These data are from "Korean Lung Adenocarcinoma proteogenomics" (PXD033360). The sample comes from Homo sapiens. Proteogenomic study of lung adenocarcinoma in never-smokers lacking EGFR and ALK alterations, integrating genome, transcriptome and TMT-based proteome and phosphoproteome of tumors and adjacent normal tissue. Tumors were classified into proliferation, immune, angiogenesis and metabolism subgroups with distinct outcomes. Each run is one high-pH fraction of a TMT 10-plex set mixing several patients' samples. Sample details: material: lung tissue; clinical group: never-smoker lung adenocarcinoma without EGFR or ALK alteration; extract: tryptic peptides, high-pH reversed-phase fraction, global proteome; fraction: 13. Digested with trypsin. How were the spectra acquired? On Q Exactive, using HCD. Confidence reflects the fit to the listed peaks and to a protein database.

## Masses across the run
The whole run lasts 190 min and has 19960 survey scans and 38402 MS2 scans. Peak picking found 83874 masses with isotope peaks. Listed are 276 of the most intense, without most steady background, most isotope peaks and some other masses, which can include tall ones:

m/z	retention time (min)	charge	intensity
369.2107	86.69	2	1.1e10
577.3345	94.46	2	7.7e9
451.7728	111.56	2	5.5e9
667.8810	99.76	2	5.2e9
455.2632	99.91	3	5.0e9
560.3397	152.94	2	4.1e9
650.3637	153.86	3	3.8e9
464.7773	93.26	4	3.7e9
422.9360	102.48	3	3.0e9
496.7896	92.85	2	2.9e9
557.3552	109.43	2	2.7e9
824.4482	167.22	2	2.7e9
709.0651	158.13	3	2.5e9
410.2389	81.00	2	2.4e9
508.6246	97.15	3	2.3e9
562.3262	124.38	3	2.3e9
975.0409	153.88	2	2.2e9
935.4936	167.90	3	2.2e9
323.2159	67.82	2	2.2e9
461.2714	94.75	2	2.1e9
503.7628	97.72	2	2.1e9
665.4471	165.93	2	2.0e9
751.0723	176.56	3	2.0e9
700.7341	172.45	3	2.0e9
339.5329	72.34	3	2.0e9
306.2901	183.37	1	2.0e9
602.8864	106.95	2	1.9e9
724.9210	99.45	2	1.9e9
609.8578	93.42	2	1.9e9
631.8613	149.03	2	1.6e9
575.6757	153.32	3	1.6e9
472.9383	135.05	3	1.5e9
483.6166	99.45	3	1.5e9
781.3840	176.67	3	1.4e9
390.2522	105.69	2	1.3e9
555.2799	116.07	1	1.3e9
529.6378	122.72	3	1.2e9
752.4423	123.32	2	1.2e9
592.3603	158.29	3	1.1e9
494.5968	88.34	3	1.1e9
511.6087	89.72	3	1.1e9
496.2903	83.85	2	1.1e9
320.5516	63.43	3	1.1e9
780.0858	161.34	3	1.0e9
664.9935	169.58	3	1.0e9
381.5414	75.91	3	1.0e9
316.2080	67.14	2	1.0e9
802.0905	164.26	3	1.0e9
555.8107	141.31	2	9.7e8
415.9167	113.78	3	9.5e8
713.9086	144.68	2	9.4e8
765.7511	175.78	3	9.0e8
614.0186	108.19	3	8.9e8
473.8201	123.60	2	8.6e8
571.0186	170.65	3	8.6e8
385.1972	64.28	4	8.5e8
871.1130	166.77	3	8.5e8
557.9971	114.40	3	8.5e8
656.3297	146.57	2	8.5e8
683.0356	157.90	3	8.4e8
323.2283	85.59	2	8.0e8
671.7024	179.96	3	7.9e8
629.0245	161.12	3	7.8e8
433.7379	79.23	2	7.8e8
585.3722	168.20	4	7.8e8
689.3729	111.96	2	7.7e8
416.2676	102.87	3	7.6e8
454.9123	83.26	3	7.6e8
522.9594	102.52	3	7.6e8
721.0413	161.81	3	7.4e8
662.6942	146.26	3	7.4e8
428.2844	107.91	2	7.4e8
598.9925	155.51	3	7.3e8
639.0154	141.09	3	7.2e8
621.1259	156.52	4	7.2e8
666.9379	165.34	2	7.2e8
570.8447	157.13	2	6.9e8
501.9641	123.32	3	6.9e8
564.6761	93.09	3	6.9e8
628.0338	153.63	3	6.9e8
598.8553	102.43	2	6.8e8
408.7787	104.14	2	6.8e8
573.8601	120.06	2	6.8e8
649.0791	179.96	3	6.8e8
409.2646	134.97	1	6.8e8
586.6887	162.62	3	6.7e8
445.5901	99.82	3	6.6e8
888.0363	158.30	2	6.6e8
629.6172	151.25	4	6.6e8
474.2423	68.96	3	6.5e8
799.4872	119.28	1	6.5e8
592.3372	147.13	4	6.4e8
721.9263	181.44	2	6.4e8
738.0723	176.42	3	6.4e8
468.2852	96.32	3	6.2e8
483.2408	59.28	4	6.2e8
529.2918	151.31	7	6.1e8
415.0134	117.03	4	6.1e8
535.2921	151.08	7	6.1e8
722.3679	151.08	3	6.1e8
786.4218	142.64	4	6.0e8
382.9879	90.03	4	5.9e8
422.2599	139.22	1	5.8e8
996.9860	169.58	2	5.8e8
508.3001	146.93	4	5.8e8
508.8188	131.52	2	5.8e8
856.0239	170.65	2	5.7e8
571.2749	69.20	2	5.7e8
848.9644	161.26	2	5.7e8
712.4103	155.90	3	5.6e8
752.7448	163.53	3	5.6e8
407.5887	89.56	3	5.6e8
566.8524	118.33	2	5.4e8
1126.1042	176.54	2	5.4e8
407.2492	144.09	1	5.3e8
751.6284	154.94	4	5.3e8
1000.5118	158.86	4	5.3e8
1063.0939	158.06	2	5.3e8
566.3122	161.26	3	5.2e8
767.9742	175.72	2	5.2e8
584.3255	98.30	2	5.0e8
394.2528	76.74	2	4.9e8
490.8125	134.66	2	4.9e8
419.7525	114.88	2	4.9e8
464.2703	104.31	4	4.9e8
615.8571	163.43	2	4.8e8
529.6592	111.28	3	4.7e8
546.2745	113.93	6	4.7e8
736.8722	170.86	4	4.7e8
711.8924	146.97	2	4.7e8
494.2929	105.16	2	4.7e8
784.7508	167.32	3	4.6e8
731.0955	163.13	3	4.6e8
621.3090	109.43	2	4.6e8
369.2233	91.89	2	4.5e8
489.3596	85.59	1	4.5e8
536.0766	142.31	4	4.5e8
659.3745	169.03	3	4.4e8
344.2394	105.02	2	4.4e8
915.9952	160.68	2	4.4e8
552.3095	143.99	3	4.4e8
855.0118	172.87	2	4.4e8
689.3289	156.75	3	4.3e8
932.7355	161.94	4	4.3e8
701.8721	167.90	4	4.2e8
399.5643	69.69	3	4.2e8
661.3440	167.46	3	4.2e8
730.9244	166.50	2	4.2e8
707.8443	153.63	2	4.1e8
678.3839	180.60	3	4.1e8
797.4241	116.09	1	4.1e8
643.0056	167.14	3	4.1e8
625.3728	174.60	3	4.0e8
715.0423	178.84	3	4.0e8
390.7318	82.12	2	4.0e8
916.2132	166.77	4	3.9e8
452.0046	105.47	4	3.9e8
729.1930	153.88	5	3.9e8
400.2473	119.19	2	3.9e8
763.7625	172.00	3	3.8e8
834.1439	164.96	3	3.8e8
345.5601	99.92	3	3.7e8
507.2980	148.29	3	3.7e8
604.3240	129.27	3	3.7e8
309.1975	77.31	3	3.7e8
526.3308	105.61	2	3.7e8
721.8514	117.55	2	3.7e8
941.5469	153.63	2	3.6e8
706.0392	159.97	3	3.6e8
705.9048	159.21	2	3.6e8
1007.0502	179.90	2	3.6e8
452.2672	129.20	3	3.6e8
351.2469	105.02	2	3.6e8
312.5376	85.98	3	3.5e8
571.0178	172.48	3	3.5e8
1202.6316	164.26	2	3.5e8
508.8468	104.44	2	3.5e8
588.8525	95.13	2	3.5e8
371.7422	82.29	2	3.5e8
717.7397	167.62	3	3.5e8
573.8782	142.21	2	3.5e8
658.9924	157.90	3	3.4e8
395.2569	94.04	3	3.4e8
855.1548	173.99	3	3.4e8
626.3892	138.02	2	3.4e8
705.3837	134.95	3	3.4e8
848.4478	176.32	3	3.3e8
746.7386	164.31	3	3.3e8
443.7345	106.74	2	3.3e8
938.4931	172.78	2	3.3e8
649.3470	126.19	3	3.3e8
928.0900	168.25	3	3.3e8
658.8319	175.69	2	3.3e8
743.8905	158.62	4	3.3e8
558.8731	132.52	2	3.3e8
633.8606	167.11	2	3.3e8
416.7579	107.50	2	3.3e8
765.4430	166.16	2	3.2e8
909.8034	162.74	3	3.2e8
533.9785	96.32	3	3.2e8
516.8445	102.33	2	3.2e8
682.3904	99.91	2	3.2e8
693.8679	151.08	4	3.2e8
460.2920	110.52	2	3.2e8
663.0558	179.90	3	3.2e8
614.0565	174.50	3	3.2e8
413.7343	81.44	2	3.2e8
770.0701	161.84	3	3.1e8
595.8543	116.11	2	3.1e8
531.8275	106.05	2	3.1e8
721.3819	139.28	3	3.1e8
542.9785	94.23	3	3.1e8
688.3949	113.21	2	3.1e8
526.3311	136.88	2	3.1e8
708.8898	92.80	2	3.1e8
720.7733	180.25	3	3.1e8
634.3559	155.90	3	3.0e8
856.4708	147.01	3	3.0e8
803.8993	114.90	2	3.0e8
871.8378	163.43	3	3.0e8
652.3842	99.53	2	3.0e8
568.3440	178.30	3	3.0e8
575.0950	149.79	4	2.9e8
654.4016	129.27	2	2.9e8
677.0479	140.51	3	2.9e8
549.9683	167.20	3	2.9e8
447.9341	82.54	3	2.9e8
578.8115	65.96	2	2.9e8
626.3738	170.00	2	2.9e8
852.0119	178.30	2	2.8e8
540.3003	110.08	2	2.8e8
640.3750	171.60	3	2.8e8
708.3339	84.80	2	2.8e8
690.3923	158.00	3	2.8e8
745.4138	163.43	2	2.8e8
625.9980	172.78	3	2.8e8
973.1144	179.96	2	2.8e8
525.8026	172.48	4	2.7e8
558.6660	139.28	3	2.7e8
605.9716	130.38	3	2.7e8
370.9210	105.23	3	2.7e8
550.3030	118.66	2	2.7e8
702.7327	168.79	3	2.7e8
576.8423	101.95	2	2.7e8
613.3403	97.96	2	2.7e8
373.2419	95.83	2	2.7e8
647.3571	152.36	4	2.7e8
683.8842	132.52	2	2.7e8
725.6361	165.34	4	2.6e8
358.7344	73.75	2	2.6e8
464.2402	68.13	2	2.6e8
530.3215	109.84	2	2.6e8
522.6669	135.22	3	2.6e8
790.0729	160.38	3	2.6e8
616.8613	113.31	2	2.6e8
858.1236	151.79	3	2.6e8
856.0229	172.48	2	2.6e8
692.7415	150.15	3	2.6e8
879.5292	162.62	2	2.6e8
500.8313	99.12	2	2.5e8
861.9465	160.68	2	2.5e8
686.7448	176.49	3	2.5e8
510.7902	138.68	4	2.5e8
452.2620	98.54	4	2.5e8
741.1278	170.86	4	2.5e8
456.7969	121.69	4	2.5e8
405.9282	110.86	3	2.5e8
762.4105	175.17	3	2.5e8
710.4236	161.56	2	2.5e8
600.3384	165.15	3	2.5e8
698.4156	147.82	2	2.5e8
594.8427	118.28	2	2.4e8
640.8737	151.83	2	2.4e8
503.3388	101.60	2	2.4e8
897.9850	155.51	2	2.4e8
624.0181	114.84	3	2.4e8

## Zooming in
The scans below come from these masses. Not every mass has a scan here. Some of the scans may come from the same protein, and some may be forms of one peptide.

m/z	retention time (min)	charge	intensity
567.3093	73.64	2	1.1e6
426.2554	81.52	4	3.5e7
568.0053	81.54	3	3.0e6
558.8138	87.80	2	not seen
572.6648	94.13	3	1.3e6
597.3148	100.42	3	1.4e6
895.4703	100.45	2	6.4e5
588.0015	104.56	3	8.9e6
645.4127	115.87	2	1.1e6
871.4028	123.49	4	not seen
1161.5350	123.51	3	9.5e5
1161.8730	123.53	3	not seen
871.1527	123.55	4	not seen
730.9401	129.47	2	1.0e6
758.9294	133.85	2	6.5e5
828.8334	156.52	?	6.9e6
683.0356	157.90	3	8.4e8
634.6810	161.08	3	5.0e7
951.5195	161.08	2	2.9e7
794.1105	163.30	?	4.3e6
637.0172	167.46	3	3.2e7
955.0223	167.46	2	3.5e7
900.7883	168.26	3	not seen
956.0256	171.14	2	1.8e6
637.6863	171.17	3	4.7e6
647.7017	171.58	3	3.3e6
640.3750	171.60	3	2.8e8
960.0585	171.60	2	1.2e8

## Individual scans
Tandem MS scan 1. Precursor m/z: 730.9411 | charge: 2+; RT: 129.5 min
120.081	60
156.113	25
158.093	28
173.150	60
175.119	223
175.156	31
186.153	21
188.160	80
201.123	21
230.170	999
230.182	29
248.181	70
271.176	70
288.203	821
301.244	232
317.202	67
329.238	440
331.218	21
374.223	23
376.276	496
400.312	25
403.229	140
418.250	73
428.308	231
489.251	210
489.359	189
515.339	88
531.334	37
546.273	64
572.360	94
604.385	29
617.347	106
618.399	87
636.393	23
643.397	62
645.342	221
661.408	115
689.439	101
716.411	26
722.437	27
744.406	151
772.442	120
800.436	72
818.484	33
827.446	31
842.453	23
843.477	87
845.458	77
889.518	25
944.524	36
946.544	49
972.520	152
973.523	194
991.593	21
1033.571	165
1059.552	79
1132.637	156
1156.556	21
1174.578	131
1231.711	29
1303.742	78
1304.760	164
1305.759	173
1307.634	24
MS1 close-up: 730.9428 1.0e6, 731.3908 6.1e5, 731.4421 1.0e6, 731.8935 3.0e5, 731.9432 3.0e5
Peak assignments: 376.276 y1, 489.359 y2, 618.399 y3, 689.439 y4, 818.484 y5, 889.518 y6, 946.544 y7, 1033.571 y8, 1132.637 y9, 329.238 b1, 428.308 b2, 515.339 b3, 572.360 b4, 643.397 b5, 772.442 b6, 843.477 b7, 972.520 b8, 301.244 a1, 400.312 a2, 944.524 a8, 230.170 intact tag
Ranked matches:
1) [TMT6plex]-VVSGAEAELK[TMT6plex] (confidence 0.99)
Protein: Obscurin-like protein 1 (OBSL1, O75147)

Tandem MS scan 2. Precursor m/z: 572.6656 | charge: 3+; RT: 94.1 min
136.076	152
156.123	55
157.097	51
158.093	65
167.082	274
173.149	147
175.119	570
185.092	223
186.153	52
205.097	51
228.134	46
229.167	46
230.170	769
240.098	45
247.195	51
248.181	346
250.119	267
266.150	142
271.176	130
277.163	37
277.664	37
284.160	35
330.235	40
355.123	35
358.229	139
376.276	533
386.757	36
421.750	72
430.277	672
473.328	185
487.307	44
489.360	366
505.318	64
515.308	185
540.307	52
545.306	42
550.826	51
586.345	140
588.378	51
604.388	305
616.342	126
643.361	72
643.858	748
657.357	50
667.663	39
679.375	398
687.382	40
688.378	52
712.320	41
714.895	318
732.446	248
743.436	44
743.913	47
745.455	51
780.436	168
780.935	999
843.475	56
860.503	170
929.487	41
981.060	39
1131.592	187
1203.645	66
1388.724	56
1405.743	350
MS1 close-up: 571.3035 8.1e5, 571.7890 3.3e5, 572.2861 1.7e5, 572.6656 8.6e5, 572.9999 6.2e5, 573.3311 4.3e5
Peak assignments: 175.119 y1, 430.277 y4, 545.306 y5, 616.342 y6, 687.382 y7, 358.229 b1, 386.757 b3²⁺, 515.308 b5²⁺, 550.826 b6²⁺, 586.345 b7²⁺, 643.858 b8²⁺, 679.375 b9²⁺, 714.895 b10²⁺, 158.093 y1-NH3, 271.176 y2-NH3, 330.235 a1, 230.170 intact tag
Ranked matches:
1) [TMT6plex]-QGK[TMT6plex]QEAADAALR (confidence 0.99)
Protein: Double-stranded RNA-specific adenosine deaminase (ADAR, P55265)

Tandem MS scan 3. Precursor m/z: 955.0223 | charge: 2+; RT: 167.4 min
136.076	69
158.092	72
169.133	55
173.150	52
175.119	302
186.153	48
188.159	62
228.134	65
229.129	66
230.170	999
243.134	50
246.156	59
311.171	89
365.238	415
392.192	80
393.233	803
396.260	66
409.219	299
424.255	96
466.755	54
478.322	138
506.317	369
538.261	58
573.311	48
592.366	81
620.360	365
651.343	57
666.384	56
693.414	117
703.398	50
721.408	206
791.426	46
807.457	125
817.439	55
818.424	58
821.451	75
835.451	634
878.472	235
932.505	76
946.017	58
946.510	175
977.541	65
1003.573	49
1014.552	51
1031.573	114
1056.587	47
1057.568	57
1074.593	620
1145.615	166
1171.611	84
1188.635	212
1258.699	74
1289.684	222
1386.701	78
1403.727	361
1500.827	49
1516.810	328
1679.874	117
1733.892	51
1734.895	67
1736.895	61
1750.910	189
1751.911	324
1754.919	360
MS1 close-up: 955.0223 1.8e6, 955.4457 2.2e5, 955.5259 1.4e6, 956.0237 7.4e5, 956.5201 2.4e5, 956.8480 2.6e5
Peak assignments: 175.119 y1, 246.156 y2, 409.219 y3, 538.261 y4, 651.343 y5, 821.451 y7, 878.472 y8, 977.541 y9, 1074.593 y10, 1188.635 y11, 1289.684 y12, 1403.727 y13, 1516.810 y14, 393.233 b1, 506.317 b2, 620.360 b3, 721.408 b4, 835.451 b5, 932.505 b6, 1031.573 b7, 1145.615 b9, 1258.699 b10, 1500.827 b12, 158.092 y1-NH3, 229.129 y2-NH3, 392.192 y3-NH3, 1056.587 y10-H2O, 1057.568 y10-NH3, 1171.611 y11-NH3, 1386.701 y13-NH3, 703.398 b4-H2O, 817.439 b5-H2O, 818.424 b5-NH3, 1014.552 b7-NH3, 365.238 a1, 478.322 a2, 592.366 a3, 693.414 a4, 807.457 a5, 1003.573 a7, 946.017 parent-H2O²⁺, 946.510 parent-NH3²⁺, 228.134 int LN, 243.134 int LE, 311.171 int NPV, 424.255 int PVGGL, 136.076 imm Y, 230.170 intact tag
Ranked matches:
1) [TMT6plex]-YLNTNPVGGLLEYAR (confidence 0.99)
Protein: Double-stranded RNA-specific adenosine deaminase (ADAR, P55265)

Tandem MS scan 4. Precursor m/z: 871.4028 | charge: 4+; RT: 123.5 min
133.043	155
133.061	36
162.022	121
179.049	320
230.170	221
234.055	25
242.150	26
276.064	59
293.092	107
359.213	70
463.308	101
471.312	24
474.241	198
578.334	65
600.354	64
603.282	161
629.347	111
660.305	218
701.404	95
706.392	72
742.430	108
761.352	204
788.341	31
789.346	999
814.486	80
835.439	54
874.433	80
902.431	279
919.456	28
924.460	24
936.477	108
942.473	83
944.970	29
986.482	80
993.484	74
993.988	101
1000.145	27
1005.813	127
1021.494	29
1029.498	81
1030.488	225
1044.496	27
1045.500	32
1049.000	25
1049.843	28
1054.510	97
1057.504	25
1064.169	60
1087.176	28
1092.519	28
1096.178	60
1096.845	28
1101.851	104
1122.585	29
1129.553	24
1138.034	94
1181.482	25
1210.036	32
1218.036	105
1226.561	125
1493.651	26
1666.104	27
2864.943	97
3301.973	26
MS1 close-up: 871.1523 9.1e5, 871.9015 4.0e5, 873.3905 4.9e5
Peak assignments: 179.049 y1, 293.092 y2, 1181.482 y10, 1226.561 y19²⁺, 359.213 b1, 474.241 b2, 603.282 b3, 660.305 b4, 789.346 b5, 902.431 b6, 1030.488 b7, 986.482 b13²⁺, 1005.813 b22³⁺, 1101.851 b25³⁺, 276.064 y2-NH3, 1218.036 y19-NH3²⁺, 1021.494 b14-NH3²⁺, 761.352 a5, 874.433 a6, 242.150 int IQ, 942.473 int PENK[TMT6plex]ED, 133.043 imm C(cam), 230.170 intact tag
Ranked matches:
1) [TMT6plex]-EDEGEIQPENK[TMT6plex]EDSIENVRETDSSNC[Carbamidomethyl] at M+1 (confidence 0.90)
Protein: Shootin-1 (SHTN1, A0MZ66)

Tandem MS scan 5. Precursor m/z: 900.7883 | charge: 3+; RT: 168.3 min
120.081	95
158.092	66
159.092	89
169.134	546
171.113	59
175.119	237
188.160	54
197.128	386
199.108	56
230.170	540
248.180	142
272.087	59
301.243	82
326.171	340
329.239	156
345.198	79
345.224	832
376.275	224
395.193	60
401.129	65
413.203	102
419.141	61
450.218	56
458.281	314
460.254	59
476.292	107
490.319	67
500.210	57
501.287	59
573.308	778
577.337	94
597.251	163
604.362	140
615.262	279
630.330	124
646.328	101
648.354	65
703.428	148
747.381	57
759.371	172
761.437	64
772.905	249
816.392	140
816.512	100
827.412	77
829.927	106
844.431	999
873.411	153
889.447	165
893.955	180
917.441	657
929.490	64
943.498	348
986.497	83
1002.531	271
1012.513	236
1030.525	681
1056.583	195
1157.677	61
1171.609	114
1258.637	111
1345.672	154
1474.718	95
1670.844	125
Peak assignments: 175.119 y1, 345.224 y3, 460.254 y4, 646.328 y5, 747.381 y6, 844.431 y7, 943.498 y8, 1056.583 y9, 1171.609 y10, 1258.637 y11, 1345.672 y12, 1474.718 y13, 1670.844 y15, 329.239 b1, 458.281 b2, 573.308 b3, 630.330 b4, 759.371 b5, 816.392 b6, 917.441 b7, 1030.525 b8, 158.092 y1-NH3, 827.412 y7-NH3, 1012.513 b8-H2O, 301.243 a1, 889.447 a7, 1002.531 a8, 169.134 int PV-CO, 171.113 int GI, 197.128 int PV, 199.108 int PT, 326.171 int PVE, 413.203 int PVES, 419.141 int ESSD, 500.210 int PTWD, 615.262 int PVESSD, 159.092 imm W, 230.170 intact tag
Ranked matches:
1) [TMT6plex]-VEN[Deamidated]GEGTIPVESSDIVPTWDGIR (confidence 0.99)
Protein: Double-stranded RNA-specific adenosine deaminase (ADAR, P55265)

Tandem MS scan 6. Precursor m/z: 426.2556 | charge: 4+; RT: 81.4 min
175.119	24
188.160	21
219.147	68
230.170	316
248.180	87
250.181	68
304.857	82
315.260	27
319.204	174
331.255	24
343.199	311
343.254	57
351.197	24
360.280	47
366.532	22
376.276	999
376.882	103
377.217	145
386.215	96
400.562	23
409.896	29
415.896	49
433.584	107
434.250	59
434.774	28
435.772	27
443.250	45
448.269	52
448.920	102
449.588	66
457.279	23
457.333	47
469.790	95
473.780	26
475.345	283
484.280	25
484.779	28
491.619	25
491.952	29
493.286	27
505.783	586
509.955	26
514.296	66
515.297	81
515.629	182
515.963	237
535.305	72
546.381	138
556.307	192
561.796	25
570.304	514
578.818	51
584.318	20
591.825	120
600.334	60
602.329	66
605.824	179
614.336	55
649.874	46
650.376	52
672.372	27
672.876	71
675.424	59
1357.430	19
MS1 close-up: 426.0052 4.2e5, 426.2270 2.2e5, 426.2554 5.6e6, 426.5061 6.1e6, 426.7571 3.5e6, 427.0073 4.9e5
Peak assignments: 376.276 y1, 475.345 y2, 546.381 y3, 675.424 y4, 473.780 y6²⁺, 602.329 y8²⁺, 343.254 b1, 250.181 b2²⁺, 304.857 b5³⁺, 514.296 b6²⁺, 343.199 b6³⁺, 578.818 b7²⁺, 386.215 b7³⁺, 614.336 b8²⁺, 409.896 b8³⁺, 457.333 y2-H2O, 448.269 b5-NH3²⁺, 505.783 b6-NH3²⁺, 570.304 b7-NH3²⁺, 605.824 b8-NH3²⁺, 315.260 a1, 230.170 intact tag
Ranked matches:
1) [TMT6plex]-IRQERDEAVK[TMT6plex] (confidence 0.99)
Protein: Shootin-1 (SHTN1, A0MZ66)

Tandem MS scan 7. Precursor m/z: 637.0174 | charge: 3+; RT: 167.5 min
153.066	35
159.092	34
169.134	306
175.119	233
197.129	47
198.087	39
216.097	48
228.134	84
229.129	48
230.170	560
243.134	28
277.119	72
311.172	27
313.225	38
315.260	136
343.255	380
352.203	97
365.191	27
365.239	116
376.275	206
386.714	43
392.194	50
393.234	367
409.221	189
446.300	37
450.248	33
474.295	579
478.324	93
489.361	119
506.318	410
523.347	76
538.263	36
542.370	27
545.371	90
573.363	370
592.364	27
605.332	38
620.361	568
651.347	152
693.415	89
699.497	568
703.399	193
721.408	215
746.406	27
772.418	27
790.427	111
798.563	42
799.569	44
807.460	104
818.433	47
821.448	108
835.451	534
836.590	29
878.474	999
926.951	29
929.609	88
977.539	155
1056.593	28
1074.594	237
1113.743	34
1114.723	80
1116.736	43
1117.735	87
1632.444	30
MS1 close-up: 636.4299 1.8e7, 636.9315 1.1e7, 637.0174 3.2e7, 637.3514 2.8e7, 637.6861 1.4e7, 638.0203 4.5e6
Same neutral mass as scan 3, in a different charge state and at about the same time. Shared peaks include that scan's y1, y3, y4, y5, y7, y8, y9 and y10.
Peak assignments: 175.119 y1, 409.221 y3, 538.263 y4, 651.347 y5, 821.448 y7, 878.474 y8, 977.539 y9, 1074.594 y10, 393.234 b1, 506.318 b2, 620.361 b3, 721.408 b4, 835.451 b5, 229.129 y2-NH3, 392.194 y3-NH3, 1056.593 y10-H2O, 703.399 b4-H2O, 365.239 a1, 478.324 a2, 592.364 a3, 693.415 a4, 807.460 a5, 169.134 int PV-CO, 197.129 int PV, 198.087 int NT-H2O, 216.097 int NT, 228.134 int LN, 243.134 int LE, 311.172 int NPV, 230.170 intact tag
Ranked matches:
1) [TMT6plex]-YLNTNPVGGLLEYAR (confidence 0.99)
Protein: Double-stranded RNA-specific adenosine deaminase (ADAR, P55265)
Probably mixed in: [TMT6plex]-LMVPLLK[TMT6plex]/2 at m/z 636.43, with 376.275 y1, 474.295 b2, 489.361 y2, 573.363 b3, 699.497 y4, 798.563 y5, 929.609 y6

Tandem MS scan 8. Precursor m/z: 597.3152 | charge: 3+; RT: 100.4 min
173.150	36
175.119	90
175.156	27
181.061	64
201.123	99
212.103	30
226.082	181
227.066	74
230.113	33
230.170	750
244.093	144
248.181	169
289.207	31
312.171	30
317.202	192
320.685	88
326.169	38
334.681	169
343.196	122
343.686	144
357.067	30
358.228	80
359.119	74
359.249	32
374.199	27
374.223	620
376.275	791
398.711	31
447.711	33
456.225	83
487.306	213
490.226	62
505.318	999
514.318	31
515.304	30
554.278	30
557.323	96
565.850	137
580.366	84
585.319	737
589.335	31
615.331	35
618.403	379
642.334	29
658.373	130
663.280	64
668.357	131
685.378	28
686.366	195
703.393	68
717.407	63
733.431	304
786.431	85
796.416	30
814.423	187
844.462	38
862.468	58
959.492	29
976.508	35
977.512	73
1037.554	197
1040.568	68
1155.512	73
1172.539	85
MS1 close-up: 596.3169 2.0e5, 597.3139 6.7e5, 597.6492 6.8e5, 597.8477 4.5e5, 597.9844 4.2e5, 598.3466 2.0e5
Peak assignments: 376.275 y1, 505.318 y2, 618.403 y3, 733.431 y4, 862.468 y5, 976.508 y6, 317.202 b1, 374.223 b2, 585.319 b4, 686.366 b5, 814.423 b6, 1172.539 b9, 359.249 y1-NH3, 487.306 y2-H2O, 844.462 y5-H2O, 959.492 y6-NH3, 668.357 b5-H2O, 796.416 b6-H2O, 1155.512 b9-NH3, 289.207 a1, 557.323 a4, 658.373 a5, 786.431 a6, 212.103 int PN, 226.082 int NE-H2O, 230.113 int TQ, 244.093 int NE, 359.119 int NED, 230.170 intact tag
Ranked matches:
1) [TMT6plex]-SGPNTQNEDIEK[TMT6plex] (confidence 0.99)
Protein: Ribosome biogenesis protein BMS1 homolog (BMS1, Q14692)

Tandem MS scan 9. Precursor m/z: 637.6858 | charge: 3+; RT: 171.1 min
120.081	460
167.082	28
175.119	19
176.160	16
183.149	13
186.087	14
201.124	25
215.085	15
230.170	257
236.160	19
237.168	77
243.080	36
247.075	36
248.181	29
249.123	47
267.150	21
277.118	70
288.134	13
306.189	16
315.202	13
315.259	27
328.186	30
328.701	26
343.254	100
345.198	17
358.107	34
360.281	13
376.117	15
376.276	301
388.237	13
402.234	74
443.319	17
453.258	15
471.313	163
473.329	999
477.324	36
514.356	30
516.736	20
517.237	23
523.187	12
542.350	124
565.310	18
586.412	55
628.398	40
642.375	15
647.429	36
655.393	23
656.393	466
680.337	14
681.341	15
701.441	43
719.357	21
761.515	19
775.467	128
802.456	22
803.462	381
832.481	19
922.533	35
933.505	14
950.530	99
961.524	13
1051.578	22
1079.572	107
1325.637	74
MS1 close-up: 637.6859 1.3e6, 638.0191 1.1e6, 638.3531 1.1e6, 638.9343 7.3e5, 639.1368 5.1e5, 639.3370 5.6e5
Peak assignments: 376.276 y1, 473.329 y2, 237.168 y2²⁺, 586.412 y3, 701.441 y4, 832.481 y5, 961.524 y6, 343.254 b1, 471.313 b2, 542.350 b3, 656.393 b4, 803.462 b5, 950.530 b6, 1079.572 b7, 1325.637 b9, 933.505 b6-NH3, 315.259 a1, 443.319 a2, 514.356 a3, 628.398 a4, 775.467 a5, 922.533 a6, 1051.578 a7, 186.087 int AN, 247.075 int MD, 249.123 int FE-CO, 277.118 int FE, 358.107 int EMD-H2O, 376.117 int EMD, 523.187 int FEMD, 120.081 imm F, 230.170 intact tag
Ranked matches:
1) [TMT6plex]-LQANFFEMDIPK[TMT6plex] (confidence 0.99)
Protein: Protein argonaute-2 (AGO2, Q9UKV8)

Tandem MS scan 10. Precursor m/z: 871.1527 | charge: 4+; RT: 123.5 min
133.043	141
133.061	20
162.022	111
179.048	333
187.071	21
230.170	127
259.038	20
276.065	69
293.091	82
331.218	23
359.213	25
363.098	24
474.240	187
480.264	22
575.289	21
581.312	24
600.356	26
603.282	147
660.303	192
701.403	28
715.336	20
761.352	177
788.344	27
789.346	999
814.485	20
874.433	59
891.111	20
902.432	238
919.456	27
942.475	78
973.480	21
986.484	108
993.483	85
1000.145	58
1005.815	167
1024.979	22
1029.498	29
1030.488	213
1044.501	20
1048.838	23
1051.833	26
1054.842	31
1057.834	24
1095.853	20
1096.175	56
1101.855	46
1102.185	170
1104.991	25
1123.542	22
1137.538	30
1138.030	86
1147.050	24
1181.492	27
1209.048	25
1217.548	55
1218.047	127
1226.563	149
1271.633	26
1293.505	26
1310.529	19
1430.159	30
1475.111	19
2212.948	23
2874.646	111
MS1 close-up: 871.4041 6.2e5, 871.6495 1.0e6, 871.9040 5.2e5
Peak assignments: 179.048 y1, 293.091 y2, 1181.492 y10, 1310.529 y11, 1226.563 y19²⁺, 359.213 b1, 474.240 b2, 603.282 b3, 660.303 b4, 789.346 b5, 902.432 b6, 1030.488 b7, 986.484 b13²⁺, 1005.815 b22³⁺, 1101.855 b25³⁺, 276.065 y2-NH3, 363.098 y3-NH3, 1293.505 y11-NH3, 1104.991 y17-NH3²⁺, 1217.548 y19-H2O²⁺, 1218.047 y19-NH3²⁺, 331.218 a1, 575.289 a3, 761.352 a5, 874.433 a6, 187.071 int EG, 942.475 int PENK[TMT6plex]ED, 133.043 imm C(cam), 230.170 intact tag, 1102.185 b25³⁺ iso1
Ranked matches:
1) [TMT6plex]-EDEGEIQPENK[TMT6plex]EDSIENVRETDSSNC[Carbamidomethyl] (confidence 0.99)
Protein: Shootin-1 (SHTN1, A0MZ66)

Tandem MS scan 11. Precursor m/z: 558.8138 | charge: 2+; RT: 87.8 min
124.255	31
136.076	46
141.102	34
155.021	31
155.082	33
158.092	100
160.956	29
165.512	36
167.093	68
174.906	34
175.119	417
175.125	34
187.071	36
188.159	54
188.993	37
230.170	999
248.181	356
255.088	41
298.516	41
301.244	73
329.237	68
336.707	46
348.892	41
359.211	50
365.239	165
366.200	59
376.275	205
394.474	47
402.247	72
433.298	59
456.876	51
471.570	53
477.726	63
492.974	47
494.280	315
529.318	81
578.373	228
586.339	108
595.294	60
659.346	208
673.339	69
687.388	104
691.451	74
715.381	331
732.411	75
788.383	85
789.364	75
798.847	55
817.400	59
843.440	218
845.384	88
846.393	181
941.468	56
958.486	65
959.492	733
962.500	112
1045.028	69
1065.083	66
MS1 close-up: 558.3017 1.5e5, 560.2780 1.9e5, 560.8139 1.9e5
Peak assignments: 175.119 y1, 402.247 y3, 659.346 y6, 788.383 y7, 329.237 b1, 529.318 b3, 586.339 b4, 715.381 b5, 843.440 b6, 158.092 y1-NH3, 301.244 a1, 687.388 a5, 230.170 intact tag
Ranked matches:
1) [TMT6plex]-VEAGEQVR (confidence 0.99)
Protein: Kallikrein-13 (KLK13, Q9UKR3)

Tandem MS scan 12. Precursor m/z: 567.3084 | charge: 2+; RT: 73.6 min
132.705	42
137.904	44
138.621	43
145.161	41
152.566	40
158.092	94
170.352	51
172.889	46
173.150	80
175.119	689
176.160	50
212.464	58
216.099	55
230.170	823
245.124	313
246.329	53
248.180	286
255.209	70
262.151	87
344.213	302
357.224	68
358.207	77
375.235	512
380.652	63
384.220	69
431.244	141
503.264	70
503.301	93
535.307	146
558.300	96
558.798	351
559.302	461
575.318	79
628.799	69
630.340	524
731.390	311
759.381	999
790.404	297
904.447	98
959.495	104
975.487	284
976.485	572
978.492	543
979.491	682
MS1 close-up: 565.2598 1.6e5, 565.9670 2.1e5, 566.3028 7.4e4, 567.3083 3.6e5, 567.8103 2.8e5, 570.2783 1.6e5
Peak assignments: 175.119 y1, 262.151 y2, 375.235 y3, 575.318 y5, 790.404 y7, 344.213 b1, 431.244 b2, 559.302 b3, 630.340 b4, 759.381 b5, 959.495 b7, 158.092 y1-NH3, 245.124 y2-NH3, 357.224 y3-H2O, 358.207 y3-NH3, 731.390 a5, 558.300 parent-H2O²⁺, 558.798 parent-NH3²⁺, 216.099 int SQ, 230.170 intact tag
Ranked matches:
1) [TMT6plex]-NSQAEISR (confidence 0.99)
Protein: Ribosomal protein S6 kinase alpha-5 (RPS6KA5, O75582)

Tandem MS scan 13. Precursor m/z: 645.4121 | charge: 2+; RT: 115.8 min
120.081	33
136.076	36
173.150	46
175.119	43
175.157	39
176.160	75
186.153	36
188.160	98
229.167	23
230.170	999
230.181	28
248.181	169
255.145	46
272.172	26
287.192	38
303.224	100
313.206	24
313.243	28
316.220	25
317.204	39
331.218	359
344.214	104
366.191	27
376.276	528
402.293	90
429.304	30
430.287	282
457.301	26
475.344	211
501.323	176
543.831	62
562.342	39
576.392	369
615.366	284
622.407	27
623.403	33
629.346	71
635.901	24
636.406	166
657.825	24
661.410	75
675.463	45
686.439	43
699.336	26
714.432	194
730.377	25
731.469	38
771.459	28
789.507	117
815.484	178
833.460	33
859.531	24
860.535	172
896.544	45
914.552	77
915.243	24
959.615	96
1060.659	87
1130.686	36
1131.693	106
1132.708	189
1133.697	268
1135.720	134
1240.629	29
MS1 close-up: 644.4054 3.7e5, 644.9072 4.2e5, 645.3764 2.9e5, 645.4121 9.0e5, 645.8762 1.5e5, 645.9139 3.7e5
Peak assignments: 376.276 y1, 475.344 y2, 576.392 y3, 675.463 y4, 789.507 y5, 860.535 y6, 959.615 y7, 331.218 b1, 430.287 b2, 501.323 b3, 615.366 b4, 714.432 b5, 815.484 b6, 914.552 b7, 896.544 b7-H2O, 303.224 a1, 402.293 a2, 686.439 a5, 636.406 parent-H2O²⁺, 230.170 intact tag
Ranked matches:
1) [TMT6plex]-TVANVTVK[TMT6plex] (confidence 0.99)
Protein: Obscurin-like protein 1 (OBSL1, O75147)

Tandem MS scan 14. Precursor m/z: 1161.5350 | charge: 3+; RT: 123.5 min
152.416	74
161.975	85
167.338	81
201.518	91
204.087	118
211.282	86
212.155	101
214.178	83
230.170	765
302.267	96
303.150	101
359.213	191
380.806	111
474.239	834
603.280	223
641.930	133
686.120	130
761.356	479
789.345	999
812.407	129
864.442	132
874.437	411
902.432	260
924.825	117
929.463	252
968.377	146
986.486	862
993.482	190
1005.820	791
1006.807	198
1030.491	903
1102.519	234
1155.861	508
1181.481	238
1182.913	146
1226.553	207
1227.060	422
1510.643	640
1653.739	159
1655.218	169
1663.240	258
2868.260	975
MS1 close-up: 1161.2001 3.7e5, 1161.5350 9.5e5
Peak assignments: 968.377 y8, 1181.481 y10, 1510.643 y13, 1226.553 y19²⁺, 359.213 b1, 474.239 b2, 603.280 b3, 789.345 b5, 902.432 b6, 1030.491 b7, 864.442 b11²⁺, 986.486 b13²⁺, 761.356 a5, 874.437 a6, 230.170 intact tag, 1227.060 y19²⁺ iso1
Ranked matches:
1) [TMT6plex]-EDEGEIQPENK[TMT6plex]EDSIENVRETDSSNC[Carbamidomethyl] at M+1 (confidence 0.90)
Protein: Shootin-1 (SHTN1, A0MZ66)

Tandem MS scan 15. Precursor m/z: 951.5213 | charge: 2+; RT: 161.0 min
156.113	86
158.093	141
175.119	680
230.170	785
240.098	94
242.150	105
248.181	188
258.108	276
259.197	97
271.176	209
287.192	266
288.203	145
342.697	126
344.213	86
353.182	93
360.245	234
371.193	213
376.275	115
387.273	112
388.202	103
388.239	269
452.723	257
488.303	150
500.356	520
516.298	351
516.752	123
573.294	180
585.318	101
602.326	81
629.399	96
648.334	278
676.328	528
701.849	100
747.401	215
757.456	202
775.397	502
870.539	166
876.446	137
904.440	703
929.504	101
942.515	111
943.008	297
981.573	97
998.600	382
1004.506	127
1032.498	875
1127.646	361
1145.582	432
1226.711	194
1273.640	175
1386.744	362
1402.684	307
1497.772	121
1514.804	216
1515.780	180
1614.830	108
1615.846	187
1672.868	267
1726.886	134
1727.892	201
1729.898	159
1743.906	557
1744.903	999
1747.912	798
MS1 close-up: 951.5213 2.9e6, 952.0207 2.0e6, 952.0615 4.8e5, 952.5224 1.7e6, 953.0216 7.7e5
Peak assignments: 175.119 y1, 288.203 y2, 387.273 y3, 500.356 y4, 629.399 y5, 757.456 y6, 870.539 y7, 998.600 y8, 1127.646 y9, 1226.711 y10, 1386.744 y11, 1514.804 y12, 1615.846 y13, 287.192 b1, 388.239 b2, 516.298 b3, 676.328 b4, 775.397 b5, 904.440 b6, 1032.498 b7, 1145.582 b8, 1273.640 b9, 1402.684 b10, 1515.780 b11, 1614.830 b12, 158.093 y1-NH3, 271.176 y2-NH3, 981.573 y8-NH3, 259.197 a1, 360.245 a2, 488.303 a3, 648.334 a4, 747.401 a5, 876.446 a6, 1004.506 a7, 942.515 parent-H2O²⁺, 943.008 parent-NH3²⁺, 240.098 int EQ-H2O, 242.150 int QI, 258.108 int EQ, 353.182 int EQI-H2O, 371.193 int EQI, 230.170 intact tag
Ranked matches:
1) [TMT6plex]-GTQC[Carbamidomethyl]VEQIQELVLR (confidence 0.99)
Protein: BRCA2 and CDKN1A-interacting protein (BCCIP, Q9P287)

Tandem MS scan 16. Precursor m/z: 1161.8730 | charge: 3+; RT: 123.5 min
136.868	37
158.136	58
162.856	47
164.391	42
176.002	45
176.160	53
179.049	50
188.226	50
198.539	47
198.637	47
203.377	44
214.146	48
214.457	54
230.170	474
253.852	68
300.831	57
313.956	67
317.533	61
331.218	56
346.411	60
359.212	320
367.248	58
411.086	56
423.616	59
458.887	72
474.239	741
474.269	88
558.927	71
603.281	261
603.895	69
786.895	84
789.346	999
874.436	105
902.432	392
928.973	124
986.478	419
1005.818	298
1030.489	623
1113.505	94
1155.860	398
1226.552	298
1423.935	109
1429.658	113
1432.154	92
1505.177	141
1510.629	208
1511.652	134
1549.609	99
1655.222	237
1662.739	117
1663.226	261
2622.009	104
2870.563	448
Peak assignments: 179.049 y1, 1510.629 y13, 1113.505 y17²⁺, 1226.552 y19²⁺, 359.212 b1, 474.239 b2, 603.281 b3, 789.346 b5, 902.432 b6, 1030.489 b7, 928.973 b12²⁺, 986.478 b13²⁺, 331.218 a1, 874.436 a6, 230.170 intact tag
Ranked matches:
1) [TMT6plex]-EDEGEIQPENK[TMT6plex]EDSIENVRETDSSNC[Carbamidomethyl] at M+2 (confidence 0.90)
Protein: Shootin-1 (SHTN1, A0MZ66)

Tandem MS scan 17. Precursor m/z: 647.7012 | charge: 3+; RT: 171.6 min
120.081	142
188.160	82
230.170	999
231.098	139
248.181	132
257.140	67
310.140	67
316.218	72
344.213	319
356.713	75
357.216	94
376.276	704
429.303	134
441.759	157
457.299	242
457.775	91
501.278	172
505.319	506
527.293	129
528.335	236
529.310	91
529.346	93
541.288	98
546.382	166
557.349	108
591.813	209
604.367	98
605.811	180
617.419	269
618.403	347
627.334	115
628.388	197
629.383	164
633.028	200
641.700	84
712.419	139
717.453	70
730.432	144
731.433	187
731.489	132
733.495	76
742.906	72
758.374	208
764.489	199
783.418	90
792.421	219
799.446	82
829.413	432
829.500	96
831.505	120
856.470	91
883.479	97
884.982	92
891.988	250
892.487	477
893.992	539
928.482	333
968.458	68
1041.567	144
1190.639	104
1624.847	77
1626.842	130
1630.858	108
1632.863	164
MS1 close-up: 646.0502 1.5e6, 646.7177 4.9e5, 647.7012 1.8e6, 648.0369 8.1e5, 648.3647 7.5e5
Peak assignments: 376.276 y1, 505.319 y2, 618.403 y3, 731.489 y4, 742.906 y11²⁺, 799.446 y12²⁺, 344.213 b1, 457.299 b2, 528.335 b3, 629.383 b4, 730.432 b5, 829.500 b6, 712.419 b5-H2O, 316.218 a1, 429.303 a2, 641.700 parent-H2O³⁺, 230.170 intact tag
Ranked matches:
1) [TMT6plex]-NLATTVTEEILEK[TMT6plex] with a sodium ion in place of a proton (+21.982 Da); the site is not settled (confidence 0.90)
Protein: Heterogeneous nuclear ribonucleoprotein R (HNRNPR, O43390)

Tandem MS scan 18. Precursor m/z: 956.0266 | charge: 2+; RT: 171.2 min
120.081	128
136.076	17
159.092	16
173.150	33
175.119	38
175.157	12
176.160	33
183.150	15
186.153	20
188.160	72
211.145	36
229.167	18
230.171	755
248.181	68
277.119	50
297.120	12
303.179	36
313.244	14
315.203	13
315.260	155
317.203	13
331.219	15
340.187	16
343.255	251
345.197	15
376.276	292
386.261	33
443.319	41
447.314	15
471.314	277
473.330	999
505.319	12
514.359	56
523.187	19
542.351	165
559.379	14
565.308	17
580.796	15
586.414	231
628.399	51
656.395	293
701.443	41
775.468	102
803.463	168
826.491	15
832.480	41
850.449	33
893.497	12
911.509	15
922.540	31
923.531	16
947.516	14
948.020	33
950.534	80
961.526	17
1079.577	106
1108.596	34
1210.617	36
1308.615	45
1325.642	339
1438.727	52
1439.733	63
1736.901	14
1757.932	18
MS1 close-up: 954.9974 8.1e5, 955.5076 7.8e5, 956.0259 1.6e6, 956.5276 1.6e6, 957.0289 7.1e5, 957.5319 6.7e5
The same neutral mass as scan 9, in a different charge state and at about the same time. The peaks in common include that scan's b7, b9, y1, y2, y3, y4, y5 and y6.
Peak assignments: 376.276 y1, 473.330 y2, 586.414 y3, 701.443 y4, 832.480 y5, 961.526 y6, 1108.596 y7, 343.255 b1, 471.314 b2, 542.351 b3, 656.395 b4, 803.463 b5, 950.534 b6, 1079.577 b7, 1210.617 b8, 1325.642 b9, 1438.727 b10, 1308.615 b9-NH3, 315.260 a1, 443.319 a2, 514.359 a3, 628.399 a4, 775.468 a5, 922.540 a6, 947.516 parent-NH3²⁺, 183.150 int IP-CO, 211.145 int IP, 277.119 int FE, 523.187 int FEMD, 120.081 imm F, 230.171 intact tag, 1439.733 b10 iso1
Ranked matches:
1) [TMT6plex]-LQANFFEMDIPK[TMT6plex] (confidence 0.99)
Protein: Protein argonaute-2 (AGO2, Q9UKV8)

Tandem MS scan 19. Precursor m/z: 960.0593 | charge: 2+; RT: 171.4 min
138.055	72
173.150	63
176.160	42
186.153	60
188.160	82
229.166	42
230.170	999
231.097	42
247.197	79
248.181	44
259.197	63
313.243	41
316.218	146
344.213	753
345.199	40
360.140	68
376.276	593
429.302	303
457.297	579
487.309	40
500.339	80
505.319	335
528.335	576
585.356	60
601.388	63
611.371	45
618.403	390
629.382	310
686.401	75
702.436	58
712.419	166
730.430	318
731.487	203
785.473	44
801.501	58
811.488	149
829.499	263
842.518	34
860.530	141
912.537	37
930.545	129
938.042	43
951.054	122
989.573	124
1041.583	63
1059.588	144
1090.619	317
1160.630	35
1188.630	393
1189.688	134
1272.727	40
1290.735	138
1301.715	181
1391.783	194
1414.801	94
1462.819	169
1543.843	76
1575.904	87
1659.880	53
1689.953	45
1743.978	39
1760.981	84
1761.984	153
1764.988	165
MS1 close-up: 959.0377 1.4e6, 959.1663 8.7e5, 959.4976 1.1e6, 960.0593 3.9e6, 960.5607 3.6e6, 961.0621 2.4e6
Compared with scan 17, this peptide measures about 21.98 Da lighter. Recurring here: scan 17's b3, b4, b5, b6, y1, y2, y3 and y4.
Peak assignments: 376.276 y1, 505.319 y2, 618.403 y3, 731.487 y4, 860.530 y5, 989.573 y6, 1090.619 y7, 1189.688 y8, 1290.735 y9, 1391.783 y10, 1462.819 y11, 1575.904 y12, 344.213 b1, 457.297 b2, 528.335 b3, 629.382 b4, 730.430 b5, 829.499 b6, 930.545 b7, 1059.588 b8, 1188.630 b9, 1301.715 b10, 1414.801 b11, 1543.843 b12, 487.309 y2-H2O, 842.518 y5-H2O, 1272.727 y9-H2O, 611.371 b4-H2O, 712.419 b5-H2O, 811.488 b6-H2O, 912.537 b7-H2O, 1041.583 b8-H2O, 316.218 a1, 429.302 a2, 500.339 a3, 601.388 a4, 702.436 a5, 801.501 a6, 1160.630 a9, 951.054 parent-H2O²⁺, 231.097 int TE, 360.140 int TEE, 230.170 intact tag
Ranked matches:
1) [TMT6plex]-NLATTVTEEILEK[TMT6plex] (confidence 0.99)
Protein: Heterogeneous nuclear ribonucleoprotein R (HNRNPR, O43390)

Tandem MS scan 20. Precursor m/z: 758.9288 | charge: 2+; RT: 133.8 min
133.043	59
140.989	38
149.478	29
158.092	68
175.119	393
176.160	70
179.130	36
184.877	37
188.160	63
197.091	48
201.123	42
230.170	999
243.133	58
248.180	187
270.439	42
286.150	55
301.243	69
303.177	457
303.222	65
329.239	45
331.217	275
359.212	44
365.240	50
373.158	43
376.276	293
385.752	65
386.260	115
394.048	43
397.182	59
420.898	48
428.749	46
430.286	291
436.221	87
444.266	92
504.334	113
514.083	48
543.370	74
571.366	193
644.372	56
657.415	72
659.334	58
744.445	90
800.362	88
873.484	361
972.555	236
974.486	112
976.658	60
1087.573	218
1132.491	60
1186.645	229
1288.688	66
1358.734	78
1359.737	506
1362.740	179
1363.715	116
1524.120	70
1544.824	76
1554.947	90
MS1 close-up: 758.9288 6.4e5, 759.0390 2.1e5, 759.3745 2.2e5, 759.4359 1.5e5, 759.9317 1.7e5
Peak assignments: 175.119 y1, 303.177 y2, 644.372 y5, 974.486 y8, 1087.573 y9, 1186.645 y10, 331.217 b1, 430.286 b2, 543.370 b3, 657.415 b4, 744.445 b5, 873.484 b6, 972.555 b7, 158.092 y1-NH3, 286.150 y2-NH3, 303.222 a1, 230.170 intact tag
Ranked matches:
1) [TMT6plex]-TVLNSEVLEQR (confidence 0.99)
Protein: Shootin-1 (SHTN1, A0MZ66)

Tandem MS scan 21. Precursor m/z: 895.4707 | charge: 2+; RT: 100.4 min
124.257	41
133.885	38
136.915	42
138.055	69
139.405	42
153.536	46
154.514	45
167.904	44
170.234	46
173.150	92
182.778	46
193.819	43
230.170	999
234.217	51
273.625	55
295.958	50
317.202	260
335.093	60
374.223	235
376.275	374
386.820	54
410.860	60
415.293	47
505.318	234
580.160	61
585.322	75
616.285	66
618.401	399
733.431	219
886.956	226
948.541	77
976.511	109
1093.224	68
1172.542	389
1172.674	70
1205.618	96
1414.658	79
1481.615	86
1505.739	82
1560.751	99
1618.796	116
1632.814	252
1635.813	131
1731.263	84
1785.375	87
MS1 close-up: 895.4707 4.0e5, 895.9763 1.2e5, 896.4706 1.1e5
Same neutral mass as scan 8, in a different charge state and at about the same time. Recurring here: scan 8's b2, b4, b9, y1, y2, y3, y4 and y6.
Peak assignments: 376.275 y1, 505.318 y2, 618.401 y3, 733.431 y4, 976.511 y6, 1205.618 y8, 317.202 b1, 374.223 b2, 585.322 b4, 1172.542 b9, 1414.658 b11, 886.956 parent-NH3²⁺, 230.170 intact tag
Ranked matches:
1) [TMT6plex]-SGPNTQNEDIEK[TMT6plex] (confidence 0.99)
Protein: Ribosome biogenesis protein BMS1 homolog (BMS1, Q14692)

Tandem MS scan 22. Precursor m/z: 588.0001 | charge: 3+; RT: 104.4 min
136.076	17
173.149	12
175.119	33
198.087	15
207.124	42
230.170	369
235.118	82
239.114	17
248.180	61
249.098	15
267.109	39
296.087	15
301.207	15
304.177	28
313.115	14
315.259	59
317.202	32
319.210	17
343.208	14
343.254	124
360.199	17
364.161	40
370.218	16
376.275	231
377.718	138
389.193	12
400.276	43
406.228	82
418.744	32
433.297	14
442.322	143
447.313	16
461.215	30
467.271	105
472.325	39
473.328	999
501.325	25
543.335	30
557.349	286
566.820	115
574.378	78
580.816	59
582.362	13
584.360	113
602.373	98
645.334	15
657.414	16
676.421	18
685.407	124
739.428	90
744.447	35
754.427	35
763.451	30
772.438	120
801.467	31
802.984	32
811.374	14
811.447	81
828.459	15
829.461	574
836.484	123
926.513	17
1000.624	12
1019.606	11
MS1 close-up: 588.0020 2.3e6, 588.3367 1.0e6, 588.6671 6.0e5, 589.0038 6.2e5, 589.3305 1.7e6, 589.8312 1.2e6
Peak assignments: 376.275 y1, 473.328 y2, 602.373 y3, 739.428 y4, 370.218 y4²⁺, 836.484 y5, 418.744 y5²⁺, 467.271 y6²⁺, 343.254 b1, 442.322 b2, 557.349 b3, 685.407 b4, 772.438 b5, 829.461 b6, 926.513 b7, 580.816 b9²⁺, 645.334 b10²⁺, 584.360 y3-H2O, 754.427 b5-H2O, 811.447 b6-H2O, 315.259 a1, 657.414 a4, 744.447 a5, 801.467 a6, 207.124 int PH-CO, 235.118 int PH, 239.114 int HE-CO, 249.098 int HE-H2O, 267.109 int HE, 364.161 int PHE, 389.193 int GPPH, 461.215 int PPHE, 230.170 intact tag
Ranked matches:
1) [TMT6plex]-LVDQSGPPHEPK[TMT6plex] (confidence 0.99)
Protein: Double-stranded RNA-specific adenosine deaminase (ADAR, P55265)

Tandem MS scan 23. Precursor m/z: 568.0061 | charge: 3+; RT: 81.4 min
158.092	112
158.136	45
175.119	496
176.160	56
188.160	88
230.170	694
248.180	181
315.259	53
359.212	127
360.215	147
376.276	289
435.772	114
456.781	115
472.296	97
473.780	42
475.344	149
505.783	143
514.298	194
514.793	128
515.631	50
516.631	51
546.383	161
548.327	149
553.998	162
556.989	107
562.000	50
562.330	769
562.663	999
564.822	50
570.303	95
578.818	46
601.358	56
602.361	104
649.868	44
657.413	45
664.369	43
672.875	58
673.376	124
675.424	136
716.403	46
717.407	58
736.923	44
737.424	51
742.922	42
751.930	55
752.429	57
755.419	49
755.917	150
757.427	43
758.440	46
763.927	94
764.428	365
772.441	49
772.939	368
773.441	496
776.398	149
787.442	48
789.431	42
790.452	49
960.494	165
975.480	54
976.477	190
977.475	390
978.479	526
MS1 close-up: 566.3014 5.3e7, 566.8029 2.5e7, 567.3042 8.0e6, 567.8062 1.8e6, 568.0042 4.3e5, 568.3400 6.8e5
The same neutral mass as scan 6, at another charge and at about the same time. The peaks in common include that scan's b6²⁺, b7²⁺, y1, y2, y3, y4 and y6²⁺.
Peak assignments: 376.276 y1, 475.344 y2, 546.383 y3, 675.424 y4, 790.452 y5, 473.780 y6²⁺, 456.781 b5²⁺, 514.298 b6²⁺, 578.818 b7²⁺, 657.413 y4-H2O, 772.441 y5-H2O, 505.783 b6-NH3²⁺, 570.303 b7-NH3²⁺, 315.259 a1, 562.000 parent-H2O³⁺, 562.330 parent-NH3³⁺, 230.170 intact tag, 562.663 parent-NH3³⁺ iso1
Ranked matches:
1) [TMT6plex]-IRQERDEAVK[TMT6plex] (confidence 0.99)
Protein: Shootin-1 (SHTN1, A0MZ66)

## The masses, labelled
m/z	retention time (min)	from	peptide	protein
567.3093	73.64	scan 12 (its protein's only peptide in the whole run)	[TMT6plex]-NSQAEISR	RPS6KA5 (rests on one peptide)
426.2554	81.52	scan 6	[TMT6plex]-IRQERDEAVK[TMT6plex]	SHTN1
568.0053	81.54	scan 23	[TMT6plex]-IRQERDEAVK[TMT6plex]	SHTN1
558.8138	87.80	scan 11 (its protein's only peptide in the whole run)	[TMT6plex]-VEAGEQVR	KLK13 (rests on one peptide)
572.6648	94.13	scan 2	[TMT6plex]-QGK[TMT6plex]QEAADAALR	ADAR
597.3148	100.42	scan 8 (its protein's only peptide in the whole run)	[TMT6plex]-SGPNTQNEDIEK[TMT6plex]	BMS1 (rests on one peptide)
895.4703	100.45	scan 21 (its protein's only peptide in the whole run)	[TMT6plex]-SGPNTQNEDIEK[TMT6plex]	BMS1 (rests on one peptide)
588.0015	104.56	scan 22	[TMT6plex]-LVDQSGPPHEPK[TMT6plex]	ADAR
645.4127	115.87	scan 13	[TMT6plex]-TVANVTVK[TMT6plex]	OBSL1
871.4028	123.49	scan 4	[TMT6plex]-EDEGEIQPENK[TMT6plex]EDSIENVRETDSSNC[Carbamidomethyl] at M+1	SHTN1
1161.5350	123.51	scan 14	[TMT6plex]-EDEGEIQPENK[TMT6plex]EDSIENVRETDSSNC[Carbamidomethyl] at M+1	SHTN1
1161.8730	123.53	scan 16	[TMT6plex]-EDEGEIQPENK[TMT6plex]EDSIENVRETDSSNC[Carbamidomethyl] at M+2	SHTN1
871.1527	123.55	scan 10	[TMT6plex]-EDEGEIQPENK[TMT6plex]EDSIENVRETDSSNC[Carbamidomethyl]	SHTN1
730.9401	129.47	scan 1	[TMT6plex]-VVSGAEAELK[TMT6plex]	OBSL1
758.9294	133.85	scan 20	[TMT6plex]-TVLNSEVLEQR	SHTN1
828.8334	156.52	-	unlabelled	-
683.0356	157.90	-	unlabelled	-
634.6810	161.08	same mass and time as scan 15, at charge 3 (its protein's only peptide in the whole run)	[TMT6plex]-GTQC[Carbamidomethyl]VEQIQELVLR	BCCIP (rests on one peptide)
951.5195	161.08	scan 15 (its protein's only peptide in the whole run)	[TMT6plex]-GTQC[Carbamidomethyl]VEQIQELVLR	BCCIP (rests on one peptide)
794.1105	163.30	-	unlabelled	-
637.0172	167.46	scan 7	[TMT6plex]-YLNTNPVGGLLEYAR	ADAR
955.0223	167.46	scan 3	[TMT6plex]-YLNTNPVGGLLEYAR	ADAR
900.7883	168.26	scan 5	[TMT6plex]-VEN[Deamidated]GEGTIPVESSDIVPTWDGIR	ADAR
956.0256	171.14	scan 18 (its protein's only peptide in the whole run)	[TMT6plex]-LQANFFEMDIPK[TMT6plex]	AGO2 (rests on one peptide)
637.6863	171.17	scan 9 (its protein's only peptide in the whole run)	[TMT6plex]-LQANFFEMDIPK[TMT6plex]	AGO2 (rests on one peptide)
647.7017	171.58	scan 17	[TMT6plex]-NLATTVTEEILEK[TMT6plex] + a sodium ion in place of a proton (+21.982 Da) (site open)	HNRNPR
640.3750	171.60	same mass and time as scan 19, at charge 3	[TMT6plex]-NLATTVTEEILEK[TMT6plex]	HNRNPR
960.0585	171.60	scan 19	[TMT6plex]-NLATTVTEEILEK[TMT6plex]	HNRNPR

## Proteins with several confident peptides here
- Scans 1 and 13: 2 peptides of Obscurin-like protein 1 (OBSL1, O75147). These scans cover residues 23-32 and 420-427 of its 1896 residues.
- Scans 2, 3, 5, 7 and 22: 4 peptides of Double-stranded RNA-specific adenosine deaminase (ADAR, P55265). These scans cover residues 722-736, 746-757, 779-790 and 1004-1026 of its 1226 residues.
- Scans 4, 6, 10, 14, 16, 20 and 23: 3 peptides of Shootin-1 (SHTN1, A0MZ66). These scans cover residues 41-50, 187-197 and 606-631 of its 631 residues.